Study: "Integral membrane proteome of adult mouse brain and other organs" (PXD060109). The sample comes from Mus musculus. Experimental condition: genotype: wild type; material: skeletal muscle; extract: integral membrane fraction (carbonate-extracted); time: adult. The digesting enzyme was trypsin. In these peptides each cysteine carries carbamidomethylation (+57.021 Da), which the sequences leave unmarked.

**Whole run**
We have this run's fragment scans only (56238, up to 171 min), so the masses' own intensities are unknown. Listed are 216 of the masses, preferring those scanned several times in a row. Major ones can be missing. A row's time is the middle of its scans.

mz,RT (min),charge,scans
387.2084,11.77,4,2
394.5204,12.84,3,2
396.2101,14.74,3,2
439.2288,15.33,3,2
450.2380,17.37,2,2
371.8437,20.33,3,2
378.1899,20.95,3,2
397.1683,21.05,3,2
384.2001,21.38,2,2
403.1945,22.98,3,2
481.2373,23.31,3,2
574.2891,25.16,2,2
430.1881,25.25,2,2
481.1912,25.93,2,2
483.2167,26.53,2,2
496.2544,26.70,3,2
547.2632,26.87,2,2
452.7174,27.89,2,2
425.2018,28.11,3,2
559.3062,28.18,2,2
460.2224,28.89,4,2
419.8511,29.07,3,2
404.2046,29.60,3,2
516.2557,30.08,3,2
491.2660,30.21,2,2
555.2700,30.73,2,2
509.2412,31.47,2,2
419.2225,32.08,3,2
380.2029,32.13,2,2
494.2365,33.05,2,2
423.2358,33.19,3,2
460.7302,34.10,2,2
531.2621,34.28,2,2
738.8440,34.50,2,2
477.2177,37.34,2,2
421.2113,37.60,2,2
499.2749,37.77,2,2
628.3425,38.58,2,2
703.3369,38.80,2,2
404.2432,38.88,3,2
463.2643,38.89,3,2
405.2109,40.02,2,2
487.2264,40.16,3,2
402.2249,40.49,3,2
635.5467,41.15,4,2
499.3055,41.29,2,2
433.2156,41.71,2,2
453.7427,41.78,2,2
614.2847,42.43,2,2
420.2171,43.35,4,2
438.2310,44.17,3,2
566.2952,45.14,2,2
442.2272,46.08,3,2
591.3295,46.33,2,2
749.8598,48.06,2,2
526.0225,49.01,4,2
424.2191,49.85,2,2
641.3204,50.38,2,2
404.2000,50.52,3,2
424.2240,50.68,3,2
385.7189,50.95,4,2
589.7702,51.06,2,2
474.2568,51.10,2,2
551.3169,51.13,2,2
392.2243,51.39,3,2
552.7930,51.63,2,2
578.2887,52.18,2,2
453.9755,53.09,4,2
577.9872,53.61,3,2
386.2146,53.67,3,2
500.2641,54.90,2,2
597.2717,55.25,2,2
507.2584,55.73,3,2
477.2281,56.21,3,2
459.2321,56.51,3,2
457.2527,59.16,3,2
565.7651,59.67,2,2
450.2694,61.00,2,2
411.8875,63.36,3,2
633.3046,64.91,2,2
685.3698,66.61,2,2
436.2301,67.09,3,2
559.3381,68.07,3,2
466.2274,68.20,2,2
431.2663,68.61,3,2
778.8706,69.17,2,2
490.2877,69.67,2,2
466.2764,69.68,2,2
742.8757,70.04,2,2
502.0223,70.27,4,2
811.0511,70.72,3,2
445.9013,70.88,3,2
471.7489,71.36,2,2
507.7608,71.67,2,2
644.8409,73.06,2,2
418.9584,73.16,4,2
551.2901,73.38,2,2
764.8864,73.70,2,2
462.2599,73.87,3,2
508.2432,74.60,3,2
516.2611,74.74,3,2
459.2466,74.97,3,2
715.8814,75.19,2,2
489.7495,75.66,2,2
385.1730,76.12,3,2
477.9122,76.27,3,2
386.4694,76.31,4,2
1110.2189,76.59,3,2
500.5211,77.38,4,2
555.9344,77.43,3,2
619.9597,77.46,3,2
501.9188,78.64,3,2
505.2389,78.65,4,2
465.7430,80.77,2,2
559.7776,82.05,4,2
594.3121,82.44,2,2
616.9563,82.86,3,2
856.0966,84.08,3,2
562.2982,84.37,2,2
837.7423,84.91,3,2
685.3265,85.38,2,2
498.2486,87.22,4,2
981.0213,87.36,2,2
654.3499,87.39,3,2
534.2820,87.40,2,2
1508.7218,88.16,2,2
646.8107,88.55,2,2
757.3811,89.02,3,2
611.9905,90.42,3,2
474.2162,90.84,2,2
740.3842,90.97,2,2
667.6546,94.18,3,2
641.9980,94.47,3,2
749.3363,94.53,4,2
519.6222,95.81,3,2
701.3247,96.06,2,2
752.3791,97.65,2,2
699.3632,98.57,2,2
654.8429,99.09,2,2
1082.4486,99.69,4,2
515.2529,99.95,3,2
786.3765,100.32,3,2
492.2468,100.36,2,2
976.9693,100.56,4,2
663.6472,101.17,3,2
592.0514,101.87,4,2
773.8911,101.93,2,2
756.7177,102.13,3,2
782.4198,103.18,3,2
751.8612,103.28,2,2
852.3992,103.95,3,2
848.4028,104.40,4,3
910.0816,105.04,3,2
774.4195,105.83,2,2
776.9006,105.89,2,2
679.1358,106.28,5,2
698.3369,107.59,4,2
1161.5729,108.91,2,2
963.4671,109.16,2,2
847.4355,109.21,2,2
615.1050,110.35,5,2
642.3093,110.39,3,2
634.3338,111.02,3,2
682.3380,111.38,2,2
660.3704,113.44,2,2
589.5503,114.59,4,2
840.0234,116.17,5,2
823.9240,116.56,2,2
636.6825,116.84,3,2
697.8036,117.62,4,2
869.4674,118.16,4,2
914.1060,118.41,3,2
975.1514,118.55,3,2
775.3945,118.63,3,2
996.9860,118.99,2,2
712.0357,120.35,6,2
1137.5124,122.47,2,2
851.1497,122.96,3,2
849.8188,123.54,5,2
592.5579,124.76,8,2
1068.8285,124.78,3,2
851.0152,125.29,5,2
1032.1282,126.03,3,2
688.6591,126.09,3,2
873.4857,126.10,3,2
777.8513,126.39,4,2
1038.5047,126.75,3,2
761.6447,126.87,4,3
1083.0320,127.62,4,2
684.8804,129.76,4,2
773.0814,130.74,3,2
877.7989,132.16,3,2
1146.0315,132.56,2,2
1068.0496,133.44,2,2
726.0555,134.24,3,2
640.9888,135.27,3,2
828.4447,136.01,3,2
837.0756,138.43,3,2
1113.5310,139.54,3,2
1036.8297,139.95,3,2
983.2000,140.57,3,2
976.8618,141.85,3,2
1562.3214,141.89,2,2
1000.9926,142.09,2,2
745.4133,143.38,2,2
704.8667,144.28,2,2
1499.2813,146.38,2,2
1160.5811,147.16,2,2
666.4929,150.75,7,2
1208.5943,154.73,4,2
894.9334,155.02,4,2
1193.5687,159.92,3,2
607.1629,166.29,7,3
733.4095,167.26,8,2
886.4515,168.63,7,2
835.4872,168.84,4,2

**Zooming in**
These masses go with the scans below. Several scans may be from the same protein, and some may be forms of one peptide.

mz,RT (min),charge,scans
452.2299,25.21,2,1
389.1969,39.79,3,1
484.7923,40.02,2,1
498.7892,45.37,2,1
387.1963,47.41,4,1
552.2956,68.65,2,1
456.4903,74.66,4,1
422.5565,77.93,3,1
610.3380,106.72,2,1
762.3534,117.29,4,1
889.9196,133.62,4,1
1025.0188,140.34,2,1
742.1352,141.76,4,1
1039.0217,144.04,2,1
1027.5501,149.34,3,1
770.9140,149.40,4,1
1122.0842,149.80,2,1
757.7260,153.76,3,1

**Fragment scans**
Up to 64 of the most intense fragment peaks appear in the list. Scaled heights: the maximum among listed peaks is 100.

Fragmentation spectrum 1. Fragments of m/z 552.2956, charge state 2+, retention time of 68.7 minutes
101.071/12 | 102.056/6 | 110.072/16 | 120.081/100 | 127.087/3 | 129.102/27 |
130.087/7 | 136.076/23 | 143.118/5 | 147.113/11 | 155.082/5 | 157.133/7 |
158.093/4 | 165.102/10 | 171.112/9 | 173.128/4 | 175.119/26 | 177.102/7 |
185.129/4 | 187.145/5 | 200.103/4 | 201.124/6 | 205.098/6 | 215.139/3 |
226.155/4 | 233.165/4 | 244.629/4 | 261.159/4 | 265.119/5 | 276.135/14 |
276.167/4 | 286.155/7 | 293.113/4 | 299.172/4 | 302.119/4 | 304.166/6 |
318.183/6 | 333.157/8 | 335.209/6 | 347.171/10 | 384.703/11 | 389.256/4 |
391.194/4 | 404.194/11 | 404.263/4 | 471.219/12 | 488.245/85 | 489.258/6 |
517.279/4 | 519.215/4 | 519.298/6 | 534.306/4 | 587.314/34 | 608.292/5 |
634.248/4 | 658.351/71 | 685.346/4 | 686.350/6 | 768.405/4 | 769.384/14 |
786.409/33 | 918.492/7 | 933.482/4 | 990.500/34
Putative peptide: IGFQAVPSER
Probability correct: 99%
Ion assignments: 175.119 = y1 | 304.166 = y2 | 391.194 = y3 | 488.245 = y4 | 587.314 = y5 | 658.351 = y6 | 786.409 = y7 | 933.482 = y8 | 990.500 = y9 | 171.112 = b2 | 318.183 = b3 | 517.279 = b5 | 158.093 = y1-NH3 | 286.155 = y2-H2O | 471.219 = y4-NH3 | 768.405 = y7-H2O | 769.384 = y7-NH3 | 384.703 = y7-H2O^2 | 143.118 = a2 | 177.102 = internal GF-CO | 200.103 = internal QA | 205.098 = internal GF | 276.135 = internal FQ | 299.172 = internal QAV | 333.157 = internal GFQ | 347.171 = internal FQA | 404.194 = internal GFQA | 101.071 = imm Q | 102.056 = imm E | 120.081 = imm F

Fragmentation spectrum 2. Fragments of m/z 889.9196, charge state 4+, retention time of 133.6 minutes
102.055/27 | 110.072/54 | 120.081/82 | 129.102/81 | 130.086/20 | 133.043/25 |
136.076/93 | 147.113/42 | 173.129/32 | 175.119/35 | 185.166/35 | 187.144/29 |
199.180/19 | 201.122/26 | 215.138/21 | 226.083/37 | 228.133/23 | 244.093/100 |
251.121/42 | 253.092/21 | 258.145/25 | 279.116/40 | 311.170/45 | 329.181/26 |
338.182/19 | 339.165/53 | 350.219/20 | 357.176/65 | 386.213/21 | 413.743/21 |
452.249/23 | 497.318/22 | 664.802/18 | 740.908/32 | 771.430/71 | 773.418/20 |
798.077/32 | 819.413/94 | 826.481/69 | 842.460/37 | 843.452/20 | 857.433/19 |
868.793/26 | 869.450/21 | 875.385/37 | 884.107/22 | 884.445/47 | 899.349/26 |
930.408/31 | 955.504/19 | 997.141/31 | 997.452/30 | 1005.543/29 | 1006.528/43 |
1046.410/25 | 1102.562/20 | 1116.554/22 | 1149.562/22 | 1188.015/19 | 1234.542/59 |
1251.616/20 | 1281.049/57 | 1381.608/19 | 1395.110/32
Putative peptide: ENILVSLGAVGEGFHNYHHTFPFDYSASEYR
Probability correct: 90%
Ion assignments: 175.119 = y1 | 338.182 = y2 | 875.385 = y7 | 1234.542 = y10 | 1381.608 = y11 | 1188.015 = y19^2 | 1281.049 = y21^2 | 244.093 = b2 | 357.176 = b3 | 819.413 = b16^2 | 226.083 = b2-H2O | 339.165 = b3-H2O | 452.249 = b4-H2O | 102.055 = a1 | 329.181 = a3 | 173.129 = internal SL-CO | 201.122 = internal SL | 228.133 = internal NI | 258.145 = internal SLG | 110.072 = imm H | 120.081 = imm F | 136.076 = imm Y

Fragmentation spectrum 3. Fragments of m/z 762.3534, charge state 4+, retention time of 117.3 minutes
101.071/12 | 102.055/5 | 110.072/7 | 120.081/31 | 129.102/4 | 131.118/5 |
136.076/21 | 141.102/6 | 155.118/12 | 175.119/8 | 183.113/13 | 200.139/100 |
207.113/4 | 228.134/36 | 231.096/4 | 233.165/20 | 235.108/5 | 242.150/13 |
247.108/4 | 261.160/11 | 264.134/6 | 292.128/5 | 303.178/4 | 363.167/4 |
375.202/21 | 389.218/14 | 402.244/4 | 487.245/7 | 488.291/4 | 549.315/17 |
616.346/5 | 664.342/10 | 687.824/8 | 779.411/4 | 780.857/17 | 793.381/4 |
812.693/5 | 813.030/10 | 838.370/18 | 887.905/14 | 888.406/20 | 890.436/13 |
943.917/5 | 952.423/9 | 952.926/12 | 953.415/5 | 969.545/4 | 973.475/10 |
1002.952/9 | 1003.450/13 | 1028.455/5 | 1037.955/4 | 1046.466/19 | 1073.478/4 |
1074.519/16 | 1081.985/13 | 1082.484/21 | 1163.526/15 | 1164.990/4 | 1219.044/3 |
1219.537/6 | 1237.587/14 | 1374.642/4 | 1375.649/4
Putative peptide: unidentified

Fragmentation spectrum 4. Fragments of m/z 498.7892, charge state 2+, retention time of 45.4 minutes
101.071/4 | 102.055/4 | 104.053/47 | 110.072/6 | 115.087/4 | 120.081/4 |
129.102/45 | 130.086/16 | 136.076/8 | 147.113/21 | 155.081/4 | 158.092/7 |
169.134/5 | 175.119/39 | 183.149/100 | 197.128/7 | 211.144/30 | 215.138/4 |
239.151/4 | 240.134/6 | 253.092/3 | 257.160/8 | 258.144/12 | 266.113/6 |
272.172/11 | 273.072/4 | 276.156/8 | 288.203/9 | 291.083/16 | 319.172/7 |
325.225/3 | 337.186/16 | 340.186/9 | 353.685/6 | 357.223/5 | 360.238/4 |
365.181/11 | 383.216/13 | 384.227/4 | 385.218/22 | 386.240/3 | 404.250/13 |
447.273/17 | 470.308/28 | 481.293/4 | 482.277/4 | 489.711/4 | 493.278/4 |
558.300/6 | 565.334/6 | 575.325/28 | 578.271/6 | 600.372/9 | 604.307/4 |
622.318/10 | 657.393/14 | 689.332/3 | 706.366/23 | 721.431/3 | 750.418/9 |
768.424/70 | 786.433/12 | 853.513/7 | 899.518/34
Putative peptide: IPK[+27.9949]EPKEK
Probability correct: 35%
Alternatives: IPEK[+27.9949]PKEK, probability 10%; IPKEPK[+27.9949]EK, probability 10%; something else, probability 45%
Ion assignments for the first candidate: 147.113 = y1 | 276.156 = y2 | 404.250 = y3 | 786.433 = y6 | 211.144 = b2 | 721.431 = b6 | 129.102 = y1-H2O | 130.086 = y1-NH3 | 258.144 = y2-H2O | 386.240 = y3-H2O | 768.424 = y6-H2O | 183.149 = a2 | 102.055 = imm E

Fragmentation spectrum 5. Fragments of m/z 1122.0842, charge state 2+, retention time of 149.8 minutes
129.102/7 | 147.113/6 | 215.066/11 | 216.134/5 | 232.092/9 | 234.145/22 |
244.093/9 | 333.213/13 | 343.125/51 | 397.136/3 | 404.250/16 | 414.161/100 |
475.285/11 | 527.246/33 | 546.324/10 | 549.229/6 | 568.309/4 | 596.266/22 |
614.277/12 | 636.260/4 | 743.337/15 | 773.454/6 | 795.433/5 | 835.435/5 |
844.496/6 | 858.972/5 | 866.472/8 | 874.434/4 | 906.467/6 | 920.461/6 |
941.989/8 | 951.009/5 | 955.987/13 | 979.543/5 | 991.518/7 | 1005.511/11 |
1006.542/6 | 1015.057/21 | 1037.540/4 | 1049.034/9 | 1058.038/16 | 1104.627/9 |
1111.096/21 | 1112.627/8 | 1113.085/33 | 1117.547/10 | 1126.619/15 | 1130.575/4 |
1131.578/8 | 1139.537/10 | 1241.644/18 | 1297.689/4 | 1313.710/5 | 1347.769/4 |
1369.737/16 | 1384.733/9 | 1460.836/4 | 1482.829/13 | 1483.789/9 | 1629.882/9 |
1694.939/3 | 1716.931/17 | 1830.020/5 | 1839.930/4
Putative peptide: MTDAAVSFAKDFLAGGVAAAISK via the M+2 peak
Probability correct: 65%
Alternatives: something else, probability 35%
Ion assignments: 147.113 = y1 | 234.145 = y2 | 773.454 = y9 | 844.496 = y10 | 1104.627 = y12 | 1347.769 = y14 | 129.102 = y1-H2O | 216.134 = y2-H2O

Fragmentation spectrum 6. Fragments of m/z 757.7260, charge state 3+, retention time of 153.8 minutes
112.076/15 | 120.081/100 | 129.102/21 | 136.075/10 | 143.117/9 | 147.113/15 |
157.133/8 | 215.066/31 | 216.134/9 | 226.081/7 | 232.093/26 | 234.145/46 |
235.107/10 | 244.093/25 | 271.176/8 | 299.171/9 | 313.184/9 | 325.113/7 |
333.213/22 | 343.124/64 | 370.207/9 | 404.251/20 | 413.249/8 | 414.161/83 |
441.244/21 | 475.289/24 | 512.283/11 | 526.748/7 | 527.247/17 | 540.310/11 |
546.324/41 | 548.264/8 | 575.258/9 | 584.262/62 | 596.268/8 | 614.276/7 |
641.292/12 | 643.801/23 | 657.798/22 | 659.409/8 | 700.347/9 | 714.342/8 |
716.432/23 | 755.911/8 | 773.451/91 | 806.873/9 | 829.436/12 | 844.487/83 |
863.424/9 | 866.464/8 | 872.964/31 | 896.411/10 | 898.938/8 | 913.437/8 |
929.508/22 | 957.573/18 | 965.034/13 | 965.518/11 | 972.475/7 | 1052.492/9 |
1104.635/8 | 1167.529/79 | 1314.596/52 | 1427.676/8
Putative peptide: none found

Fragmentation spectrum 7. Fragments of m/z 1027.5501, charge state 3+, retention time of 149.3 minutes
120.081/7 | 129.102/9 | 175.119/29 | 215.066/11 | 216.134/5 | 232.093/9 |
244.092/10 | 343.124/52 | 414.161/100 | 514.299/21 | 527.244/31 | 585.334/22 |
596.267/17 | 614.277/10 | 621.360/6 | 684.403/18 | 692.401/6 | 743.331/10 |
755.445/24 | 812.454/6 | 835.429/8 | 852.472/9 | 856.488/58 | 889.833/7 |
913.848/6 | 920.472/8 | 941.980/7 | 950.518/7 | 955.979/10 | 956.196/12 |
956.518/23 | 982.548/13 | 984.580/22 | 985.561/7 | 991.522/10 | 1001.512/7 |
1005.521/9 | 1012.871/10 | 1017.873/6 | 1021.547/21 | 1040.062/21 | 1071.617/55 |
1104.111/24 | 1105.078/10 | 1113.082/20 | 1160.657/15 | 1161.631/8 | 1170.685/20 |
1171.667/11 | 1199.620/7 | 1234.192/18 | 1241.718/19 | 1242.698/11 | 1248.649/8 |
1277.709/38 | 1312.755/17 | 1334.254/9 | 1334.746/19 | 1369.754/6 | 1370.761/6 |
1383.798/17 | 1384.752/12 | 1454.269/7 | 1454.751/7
Putative peptide: MTDAAVSFAKDFLAGGVAAAISKTAVAPIER via the M+2 peak
Probability correct: 90%
Ion assignments: 175.119 = y1 | 514.299 = y4 | 585.334 = y5 | 684.403 = y6 | 755.445 = y7 | 856.488 = y8 | 984.580 = y9 | 1071.617 = y10 | 120.081 = imm F

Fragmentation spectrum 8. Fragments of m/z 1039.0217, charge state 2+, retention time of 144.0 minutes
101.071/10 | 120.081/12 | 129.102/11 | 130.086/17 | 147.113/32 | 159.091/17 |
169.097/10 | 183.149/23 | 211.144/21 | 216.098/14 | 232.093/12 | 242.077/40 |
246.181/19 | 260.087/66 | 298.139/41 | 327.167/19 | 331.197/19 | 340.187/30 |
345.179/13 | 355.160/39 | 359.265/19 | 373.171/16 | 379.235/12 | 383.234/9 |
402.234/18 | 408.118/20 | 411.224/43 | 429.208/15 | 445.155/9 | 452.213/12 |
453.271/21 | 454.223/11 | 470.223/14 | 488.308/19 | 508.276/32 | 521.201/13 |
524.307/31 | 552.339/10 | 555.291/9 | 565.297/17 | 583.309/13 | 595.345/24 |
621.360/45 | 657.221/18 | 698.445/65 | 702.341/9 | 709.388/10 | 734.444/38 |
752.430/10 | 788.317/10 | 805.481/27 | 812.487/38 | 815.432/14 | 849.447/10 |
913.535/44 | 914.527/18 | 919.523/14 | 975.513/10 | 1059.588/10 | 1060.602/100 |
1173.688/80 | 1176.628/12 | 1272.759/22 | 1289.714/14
Putative peptide: [+27.9949]-DSWNSGIISVMSALSVAPSK
Probability correct: 20%
Alternatives: DSWNS[+27.9949]GIISVMSALSVAPSK, probability 5%; DS[+27.9949]WNSGIISVMSALSVAPSK, probability 5%; something else, probability 70%
Too few site-determining ions to place the modification firmly.
Ion assignments for the first candidate: 147.113 = y1 | 331.197 = y3 | 402.234 = y4 | 1176.628 = y12 | 1289.714 = y13 | 788.317 = b7 | 129.102 = y1-H2O | 130.086 = y1-NH3 | 657.221 = b6-H2O | 159.091 = imm W

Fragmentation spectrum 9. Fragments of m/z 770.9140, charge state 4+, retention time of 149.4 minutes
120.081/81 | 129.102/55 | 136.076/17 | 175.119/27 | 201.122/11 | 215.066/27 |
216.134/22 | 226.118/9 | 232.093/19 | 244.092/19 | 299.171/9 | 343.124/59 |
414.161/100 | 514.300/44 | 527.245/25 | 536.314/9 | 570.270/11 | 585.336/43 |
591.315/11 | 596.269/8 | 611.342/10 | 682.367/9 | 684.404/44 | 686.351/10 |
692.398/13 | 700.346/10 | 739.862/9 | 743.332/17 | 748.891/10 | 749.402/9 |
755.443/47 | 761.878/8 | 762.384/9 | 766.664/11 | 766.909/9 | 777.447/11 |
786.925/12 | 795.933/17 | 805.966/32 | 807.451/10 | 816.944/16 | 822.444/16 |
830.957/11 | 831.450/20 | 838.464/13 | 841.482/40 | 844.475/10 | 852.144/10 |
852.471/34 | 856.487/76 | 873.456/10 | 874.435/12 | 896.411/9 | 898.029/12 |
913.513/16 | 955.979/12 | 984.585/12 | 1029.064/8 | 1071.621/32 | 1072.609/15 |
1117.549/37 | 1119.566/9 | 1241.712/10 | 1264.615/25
Putative peptide: MTDAAVSFAKDFLAGGVAAAISKTAVAPIER via the M+2 peak
Probability correct: 90%
Ion assignments: 175.119 = y1 | 514.300 = y4 | 585.336 = y5 | 684.404 = y6 | 755.443 = y7 | 856.487 = y8 | 984.585 = y9 | 1071.621 = y10 | 536.314 = y10^2 | 777.447 = y16^2 | 805.966 = y17^2 | 841.482 = y18^2 | 898.029 = y19^2 | 1029.064 = y21^2 | 299.171 = internal LAGG | 120.081 = imm F

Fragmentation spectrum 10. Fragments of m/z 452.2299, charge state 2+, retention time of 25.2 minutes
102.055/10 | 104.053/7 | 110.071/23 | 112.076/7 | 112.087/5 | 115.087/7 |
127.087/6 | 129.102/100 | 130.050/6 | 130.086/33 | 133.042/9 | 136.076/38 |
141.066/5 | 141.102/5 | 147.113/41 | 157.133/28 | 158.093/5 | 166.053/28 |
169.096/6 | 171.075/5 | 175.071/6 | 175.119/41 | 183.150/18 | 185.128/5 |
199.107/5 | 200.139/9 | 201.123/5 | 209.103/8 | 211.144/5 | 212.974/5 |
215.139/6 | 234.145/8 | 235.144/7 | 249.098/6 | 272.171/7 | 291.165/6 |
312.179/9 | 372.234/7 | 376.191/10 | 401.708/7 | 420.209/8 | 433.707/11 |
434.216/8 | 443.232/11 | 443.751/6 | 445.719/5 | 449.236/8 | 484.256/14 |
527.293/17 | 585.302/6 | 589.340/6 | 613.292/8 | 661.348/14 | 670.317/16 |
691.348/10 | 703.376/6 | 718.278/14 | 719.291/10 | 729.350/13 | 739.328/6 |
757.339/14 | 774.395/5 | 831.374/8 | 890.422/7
Putative peptide: [+27.9949]-IARDEGSK
Probability correct: 80%
Alternatives: something else, probability 20%
Ion assignments: 147.113 = y1 | 234.145 = y2 | 291.165 = y3 | 420.209 = y4 | 691.348 = y6 | 484.256 = b4 | 613.292 = b5 | 670.317 = b6 | 757.339 = b7 | 129.102 = y1-H2O | 130.086 = y1-NH3 | 739.328 = b7-H2O | 185.128 = a2 | 585.302 = a5 | 729.350 = a7 | 443.232 = prec-H2O^2 | 102.055 = imm E | 112.087 = imm R-NH3

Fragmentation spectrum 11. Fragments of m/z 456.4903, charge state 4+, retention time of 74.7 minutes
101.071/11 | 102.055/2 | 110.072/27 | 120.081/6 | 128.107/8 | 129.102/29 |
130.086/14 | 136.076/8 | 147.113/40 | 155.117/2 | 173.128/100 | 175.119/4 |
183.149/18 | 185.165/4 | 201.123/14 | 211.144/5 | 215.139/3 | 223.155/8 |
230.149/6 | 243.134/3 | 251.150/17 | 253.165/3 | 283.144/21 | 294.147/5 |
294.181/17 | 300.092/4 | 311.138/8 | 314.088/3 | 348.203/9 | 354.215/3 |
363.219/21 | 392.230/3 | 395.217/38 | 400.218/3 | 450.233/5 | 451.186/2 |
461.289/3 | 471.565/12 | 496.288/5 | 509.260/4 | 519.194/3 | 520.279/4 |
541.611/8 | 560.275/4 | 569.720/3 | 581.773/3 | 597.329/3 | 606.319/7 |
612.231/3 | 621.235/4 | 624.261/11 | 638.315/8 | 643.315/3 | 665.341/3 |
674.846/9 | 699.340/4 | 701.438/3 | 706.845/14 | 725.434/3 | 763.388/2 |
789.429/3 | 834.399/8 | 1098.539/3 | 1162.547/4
Putative peptide: TVPLHLEEDIRPEM[+15.9949]K
Probability correct: 99%
Ion assignments: 147.113 = y1 | 294.147 = y2 | 789.429 = y6 | 395.217 = y6^2 | 1162.547 = y9 | 581.773 = y9^2 | 638.315 = y10^2 | 706.845 = y11^2 | 471.565 = y11^3 | 763.388 = y12^2 | 509.260 = y12^3 | 541.611 = y13^3 | 201.123 = b2 | 129.102 = y1-H2O | 130.086 = y1-NH3 | 230.149 = y2-CH4SO | 725.434 = y6-CH4SO | 363.219 = y6-CH4SO^2 | 1098.539 = y9-CH4SO | 606.319 = y10-CH4SO^2 | 674.846 = y11-CH4SO^2 | 173.128 = a2 | 183.149 = internal PL-CO | 211.144 = internal PL | 215.139 = internal LE-CO | 223.155 = internal LH-CO | 243.134 = internal LE | 251.150 = internal LH | 348.203 = internal PLH | 461.289 = internal PLHL | 496.288 = internal IRPE | 102.055 = imm E | 110.072 = imm H

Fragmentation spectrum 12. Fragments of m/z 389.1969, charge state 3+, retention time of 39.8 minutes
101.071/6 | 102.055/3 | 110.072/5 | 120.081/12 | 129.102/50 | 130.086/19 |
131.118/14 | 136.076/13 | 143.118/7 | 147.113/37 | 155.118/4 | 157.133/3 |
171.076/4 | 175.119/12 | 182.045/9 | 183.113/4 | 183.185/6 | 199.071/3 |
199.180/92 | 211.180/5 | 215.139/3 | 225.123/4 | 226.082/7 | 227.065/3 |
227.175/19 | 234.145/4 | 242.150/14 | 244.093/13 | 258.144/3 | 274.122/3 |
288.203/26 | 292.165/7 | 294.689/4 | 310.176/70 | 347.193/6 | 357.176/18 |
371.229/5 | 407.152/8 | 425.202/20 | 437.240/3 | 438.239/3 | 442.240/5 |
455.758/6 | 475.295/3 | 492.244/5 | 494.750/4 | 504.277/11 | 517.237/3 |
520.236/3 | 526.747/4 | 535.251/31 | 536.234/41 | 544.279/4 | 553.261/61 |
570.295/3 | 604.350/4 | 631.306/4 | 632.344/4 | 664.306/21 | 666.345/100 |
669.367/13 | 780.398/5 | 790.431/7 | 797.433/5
Putative peptide: LDM[+15.9949]SDLKAEK
Probability correct: 90%
Ion assignments: 147.113 = y1 | 347.193 = y3 | 294.689 = y5^2 | 790.431 = y7 | 526.747 = y9^2 | 129.102 = y1-H2O | 130.086 = y1-NH3 | 258.144 = y2-H2O | 494.750 = y9-CH4SO^2 | 102.055 = imm E

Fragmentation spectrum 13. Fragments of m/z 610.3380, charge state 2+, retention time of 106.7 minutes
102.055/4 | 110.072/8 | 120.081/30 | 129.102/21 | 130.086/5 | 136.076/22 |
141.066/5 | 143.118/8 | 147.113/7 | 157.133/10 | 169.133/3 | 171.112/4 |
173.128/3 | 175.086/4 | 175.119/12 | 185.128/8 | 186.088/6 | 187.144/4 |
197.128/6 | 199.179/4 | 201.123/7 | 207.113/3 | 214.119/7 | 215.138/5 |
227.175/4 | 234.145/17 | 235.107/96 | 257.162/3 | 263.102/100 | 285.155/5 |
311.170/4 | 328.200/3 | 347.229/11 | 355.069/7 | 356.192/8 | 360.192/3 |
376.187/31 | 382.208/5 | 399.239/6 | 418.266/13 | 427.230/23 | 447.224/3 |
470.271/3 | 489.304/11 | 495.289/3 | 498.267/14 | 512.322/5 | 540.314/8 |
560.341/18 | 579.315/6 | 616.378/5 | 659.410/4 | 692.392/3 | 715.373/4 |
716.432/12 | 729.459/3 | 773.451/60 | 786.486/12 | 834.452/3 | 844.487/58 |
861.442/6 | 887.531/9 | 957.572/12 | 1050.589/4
Putative peptide: DFLAGGVAAAISK
Probability correct: 99%
Ion assignments: 147.113 = y1 | 234.145 = y2 | 347.229 = y3 | 418.266 = y4 | 489.304 = y5 | 560.341 = y6 | 659.410 = y7 | 716.432 = y8 | 773.451 = y9 | 844.487 = y10 | 957.572 = y11 | 263.102 = b2 | 376.187 = b3 | 447.224 = b4 | 129.102 = y1-H2O | 130.086 = y1-NH3 | 235.107 = a2 | 143.118 = internal VA-CO | 157.133 = internal LA-CO | 171.112 = internal VA | 173.128 = internal IS-CO | 185.128 = internal LA | 186.088 = internal AGG | 201.123 = internal IS | 214.119 = internal GGV | 285.155 = internal AGGV | 120.081 = imm F

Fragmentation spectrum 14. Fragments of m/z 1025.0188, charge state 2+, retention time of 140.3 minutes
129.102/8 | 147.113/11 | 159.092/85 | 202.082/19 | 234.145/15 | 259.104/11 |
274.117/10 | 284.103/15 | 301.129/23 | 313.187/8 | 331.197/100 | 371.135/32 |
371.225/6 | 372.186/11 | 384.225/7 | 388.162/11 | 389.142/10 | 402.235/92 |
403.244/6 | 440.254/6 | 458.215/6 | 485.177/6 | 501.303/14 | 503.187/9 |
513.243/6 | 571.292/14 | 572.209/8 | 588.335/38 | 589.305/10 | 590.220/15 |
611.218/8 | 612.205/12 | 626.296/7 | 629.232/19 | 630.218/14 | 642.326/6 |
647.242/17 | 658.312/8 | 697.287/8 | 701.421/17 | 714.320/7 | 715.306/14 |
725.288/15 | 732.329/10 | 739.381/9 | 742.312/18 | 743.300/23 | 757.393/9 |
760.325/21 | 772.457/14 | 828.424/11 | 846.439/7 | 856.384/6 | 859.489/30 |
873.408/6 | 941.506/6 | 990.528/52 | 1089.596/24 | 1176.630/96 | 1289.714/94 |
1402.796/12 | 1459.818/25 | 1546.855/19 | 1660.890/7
Putative peptide: DSWNSGIISVMSALSVAPSK
Probability correct: 99%
Ion assignments: 147.113 = y1 | 234.145 = y2 | 331.197 = y3 | 402.235 = y4 | 501.303 = y5 | 588.335 = y6 | 701.421 = y7 | 772.457 = y8 | 859.489 = y9 | 990.528 = y10 | 1089.596 = y11 | 1176.630 = y12 | 1289.714 = y13 | 1402.796 = y14 | 1459.818 = y15 | 1546.855 = y16 | 1660.890 = y17 | 389.142 = b3 | 503.187 = b4 | 590.220 = b5 | 647.242 = b6 | 760.325 = b7 | 873.408 = b8 | 129.102 = y1-H2O | 313.187 = y3-H2O | 384.225 = y4-H2O | 371.135 = b3-H2O | 485.177 = b4-H2O | 572.209 = b5-H2O | 629.232 = b6-H2O | 630.218 = b6-NH3 | 742.312 = b7-H2O | 743.300 = b7-NH3 | 856.384 = b8-NH3 | 732.329 = a7 | 202.082 = internal NS | 259.104 = internal NSG | 274.117 = internal SW | 301.129 = internal WN | 372.186 = internal NSGI | 388.162 = internal SWN | 159.092 = imm W

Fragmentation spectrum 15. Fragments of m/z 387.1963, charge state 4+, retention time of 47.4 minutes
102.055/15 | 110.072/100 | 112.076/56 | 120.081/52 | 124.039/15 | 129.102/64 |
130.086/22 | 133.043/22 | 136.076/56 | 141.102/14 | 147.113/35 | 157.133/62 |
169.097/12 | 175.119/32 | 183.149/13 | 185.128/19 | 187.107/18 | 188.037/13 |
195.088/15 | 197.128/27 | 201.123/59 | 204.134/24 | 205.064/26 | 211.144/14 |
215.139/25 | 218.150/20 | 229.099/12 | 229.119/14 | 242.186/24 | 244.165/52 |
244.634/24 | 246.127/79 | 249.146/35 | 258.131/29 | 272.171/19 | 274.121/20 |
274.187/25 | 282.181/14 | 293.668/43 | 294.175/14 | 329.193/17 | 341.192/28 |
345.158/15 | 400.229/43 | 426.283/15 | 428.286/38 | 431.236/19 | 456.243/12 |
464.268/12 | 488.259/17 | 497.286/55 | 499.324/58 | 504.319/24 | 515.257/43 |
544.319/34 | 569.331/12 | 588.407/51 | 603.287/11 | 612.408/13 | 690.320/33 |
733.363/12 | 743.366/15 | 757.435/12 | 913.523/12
Putative peptide: RKDDVELSDFHGK
Probability correct: 99%
Ion assignments: 147.113 = y1 | 204.134 = y2 | 341.192 = y3 | 488.259 = y4 | 244.634 = y4^2 | 603.287 = y5 | 690.320 = y6 | 400.229 = b3 | 515.257 = b4 | 258.131 = b4^2 | 743.366 = b6 | 129.102 = y1-H2O | 130.086 = y1-NH3 | 187.107 = y2-NH3 | 102.055 = imm E | 110.072 = imm H | 120.081 = imm F

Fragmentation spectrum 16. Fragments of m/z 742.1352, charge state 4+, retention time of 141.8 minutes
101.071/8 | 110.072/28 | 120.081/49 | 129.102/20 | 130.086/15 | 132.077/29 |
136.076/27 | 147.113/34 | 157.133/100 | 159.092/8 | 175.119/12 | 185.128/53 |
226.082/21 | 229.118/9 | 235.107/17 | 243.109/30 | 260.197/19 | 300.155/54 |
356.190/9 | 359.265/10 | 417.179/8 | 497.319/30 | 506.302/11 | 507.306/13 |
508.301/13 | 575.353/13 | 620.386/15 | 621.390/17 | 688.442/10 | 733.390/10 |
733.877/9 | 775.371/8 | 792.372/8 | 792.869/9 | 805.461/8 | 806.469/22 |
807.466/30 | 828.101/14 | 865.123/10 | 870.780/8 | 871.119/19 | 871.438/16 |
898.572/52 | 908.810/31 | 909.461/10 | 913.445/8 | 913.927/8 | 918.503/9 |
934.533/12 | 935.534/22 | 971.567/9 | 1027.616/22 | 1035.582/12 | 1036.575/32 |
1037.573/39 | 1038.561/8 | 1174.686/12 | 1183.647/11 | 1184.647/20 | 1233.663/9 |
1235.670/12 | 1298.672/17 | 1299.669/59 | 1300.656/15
Putative peptide: NQLEIQNLREDWDHFEPLLSSLLR
Probability correct: 90%
Ion assignments: 175.119 = y1 | 575.353 = y5 | 688.442 = y6 | 898.572 = y8 | 1027.616 = y9 | 1174.686 = y10 | 870.780 = y21^3 | 243.109 = b2 | 356.190 = b3 | 226.082 = b2-NH3 | 101.071 = imm Q | 110.072 = imm H | 120.081 = imm F | 159.092 = imm W | 871.119 = y21^3 M+1
Probably co-isolated: ALDFTQWLM[+15.9949]VLK, charge 2, m/z 740.90; its peaks: 147.113 = y1 | 185.128 = b2 | 260.197 = y2 | 300.155 = b3 | 359.265 = y3 | 506.302 = y4 | 805.461 = y6

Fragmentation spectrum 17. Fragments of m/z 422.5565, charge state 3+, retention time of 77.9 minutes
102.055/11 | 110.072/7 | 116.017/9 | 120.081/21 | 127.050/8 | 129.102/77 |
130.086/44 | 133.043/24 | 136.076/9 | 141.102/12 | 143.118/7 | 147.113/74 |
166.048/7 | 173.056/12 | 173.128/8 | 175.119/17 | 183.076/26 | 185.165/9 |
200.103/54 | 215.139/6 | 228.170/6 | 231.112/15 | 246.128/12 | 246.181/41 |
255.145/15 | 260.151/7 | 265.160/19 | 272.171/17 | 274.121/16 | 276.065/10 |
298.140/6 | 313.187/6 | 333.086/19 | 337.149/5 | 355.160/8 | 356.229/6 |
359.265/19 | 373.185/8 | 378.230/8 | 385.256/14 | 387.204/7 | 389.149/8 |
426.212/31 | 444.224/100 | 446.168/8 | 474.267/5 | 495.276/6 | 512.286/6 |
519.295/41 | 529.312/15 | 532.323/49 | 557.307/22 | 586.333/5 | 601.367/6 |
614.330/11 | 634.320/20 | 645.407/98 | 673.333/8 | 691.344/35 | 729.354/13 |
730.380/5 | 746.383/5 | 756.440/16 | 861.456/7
Putative peptide: EFKGLGDCLVK
Probability correct: 99%
Ion assignments: 147.113 = y1 | 246.181 = y2 | 359.265 = y3 | 519.295 = y4 | 260.151 = y4^2 | 634.320 = y5 | 691.344 = y6 | 861.456 = y8 | 495.276 = y9^2 | 129.102 = y1-H2O | 130.086 = y1-NH3 | 228.170 = y2-H2O | 673.333 = y6-H2O | 387.204 = b3-H2O | 444.224 = b4-H2O | 557.307 = b5-H2O | 614.330 = b6-H2O | 729.354 = b7-H2O | 102.055 = a1 | 333.086 = internal GDC | 356.229 = internal KGLG | 389.149 = internal DCL | 446.168 = internal LGDC | 120.081 = imm F | 133.043 = imm C(cam)

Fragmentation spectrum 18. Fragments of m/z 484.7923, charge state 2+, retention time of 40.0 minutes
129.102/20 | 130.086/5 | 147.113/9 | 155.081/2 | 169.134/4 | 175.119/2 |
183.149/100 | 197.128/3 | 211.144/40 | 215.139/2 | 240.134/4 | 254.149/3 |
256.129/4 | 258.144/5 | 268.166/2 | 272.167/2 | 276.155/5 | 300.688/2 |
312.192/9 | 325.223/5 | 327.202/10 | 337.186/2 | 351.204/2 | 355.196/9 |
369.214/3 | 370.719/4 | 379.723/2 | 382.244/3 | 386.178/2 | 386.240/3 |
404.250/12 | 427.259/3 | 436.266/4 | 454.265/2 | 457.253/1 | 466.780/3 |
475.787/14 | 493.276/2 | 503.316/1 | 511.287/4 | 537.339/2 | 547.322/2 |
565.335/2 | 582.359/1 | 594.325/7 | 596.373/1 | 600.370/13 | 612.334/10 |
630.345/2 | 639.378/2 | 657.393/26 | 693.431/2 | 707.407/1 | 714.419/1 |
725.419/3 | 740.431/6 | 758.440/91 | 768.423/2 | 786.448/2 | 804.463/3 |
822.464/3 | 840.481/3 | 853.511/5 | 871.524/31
Putative peptide: PIKEPKEK
Probability correct: 70%
Alternatives: IPKEPKEK, probability 5%; something else, probability 25%
The order of two neighbouring residues is in doubt.
Ion assignments for the first candidate: 147.113 = y1 | 276.155 = y2 | 404.250 = y3 | 630.345 = y5 | 758.440 = y6 | 379.723 = y6^2 | 871.524 = y7 | 436.266 = y7^2 | 211.144 = b2 | 565.335 = b5 | 693.431 = b6 | 822.464 = b7 | 129.102 = y1-H2O | 130.086 = y1-NH3 | 258.144 = y2-H2O | 386.240 = y3-H2O | 612.334 = y5-H2O | 740.431 = y6-H2O | 370.719 = y6-H2O^2 | 853.511 = y7-H2O | 427.259 = y7-H2O^2 | 547.322 = b5-H2O | 804.463 = b7-H2O | 183.149 = a2 | 537.339 = a5 | 475.787 = prec-H2O^2 | 337.186 = internal KEP-H2O | 355.196 = internal KEP

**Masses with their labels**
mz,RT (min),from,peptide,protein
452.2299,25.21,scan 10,[+27.9949]-IARDEGSK (uncertain),"Slc25a5, if the peptide is right"
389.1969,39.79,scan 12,LDM[+15.9949]SDLKAEK,Scd1 (or a close relative)
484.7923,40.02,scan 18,PIKEPKEK (uncertain),-
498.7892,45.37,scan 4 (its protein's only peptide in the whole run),IPK[+27.9949]EPKEK (only a guess),"Chd7, if the peptide is right (rests on one peptide)"
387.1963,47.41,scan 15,RKDDVELSDFHGK,Pdpr
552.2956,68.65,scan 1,IGFQAVPSER,Mylk2
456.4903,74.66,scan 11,TVPLHLEEDIRPEM[+15.9949]K,Scd1
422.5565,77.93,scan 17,EFKGLGDCLVK,Slc25a5
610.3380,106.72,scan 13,DFLAGGVAAAISK,Slc25a5
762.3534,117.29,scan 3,unassigned,-
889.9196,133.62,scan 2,ENILVSLGAVGEGFHNYHHTFPFDYSASEYR,Scd1
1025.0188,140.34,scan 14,DSWNSGIISVMSALSVAPSK,Micos13
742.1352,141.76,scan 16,NQLEIQNLREDWDHFEPLLSSLLR,Pdpr
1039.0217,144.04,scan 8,[+27.9949]-DSWNSGIISVMSALSVAPSK (only a guess),"Micos13, if the peptide is right"
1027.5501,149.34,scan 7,MTDAAVSFAKDFLAGGVAAAISKTAVAPIER via the M+2 peak,Slc25a5
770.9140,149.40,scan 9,MTDAAVSFAKDFLAGGVAAAISKTAVAPIER via the M+2 peak,Slc25a5
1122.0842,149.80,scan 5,MTDAAVSFAKDFLAGGVAAAISK via the M+2 peak (uncertain),"Slc25a5, if the peptide is right"
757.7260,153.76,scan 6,unassigned,-

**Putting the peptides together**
- Scans 2, 11 and 12: 3 peptides of Acyl-CoA desaturase 1 (Scd1, P13516). These scans cover residues 33-47, 196-205 and 280-310 of its 355 residues. 1 of the peptides could also come from a close relative.
- Scans 7, 9, 13 and 17: 3 peptides of ADP/ATP translocase 2 (Slc25a5, P51881). These scans cover residues 1-31 and 153-163 of its 298 residues. Scans 5 and 10 may belong here too.
- Scans 15 and 16: 2 peptides of Pyruvate dehydrogenase phosphatase regulatory subunit, mitochondrial (Pdpr, Q7TSQ8). These scans cover residues 317-340 and 866-878 of its 878 residues.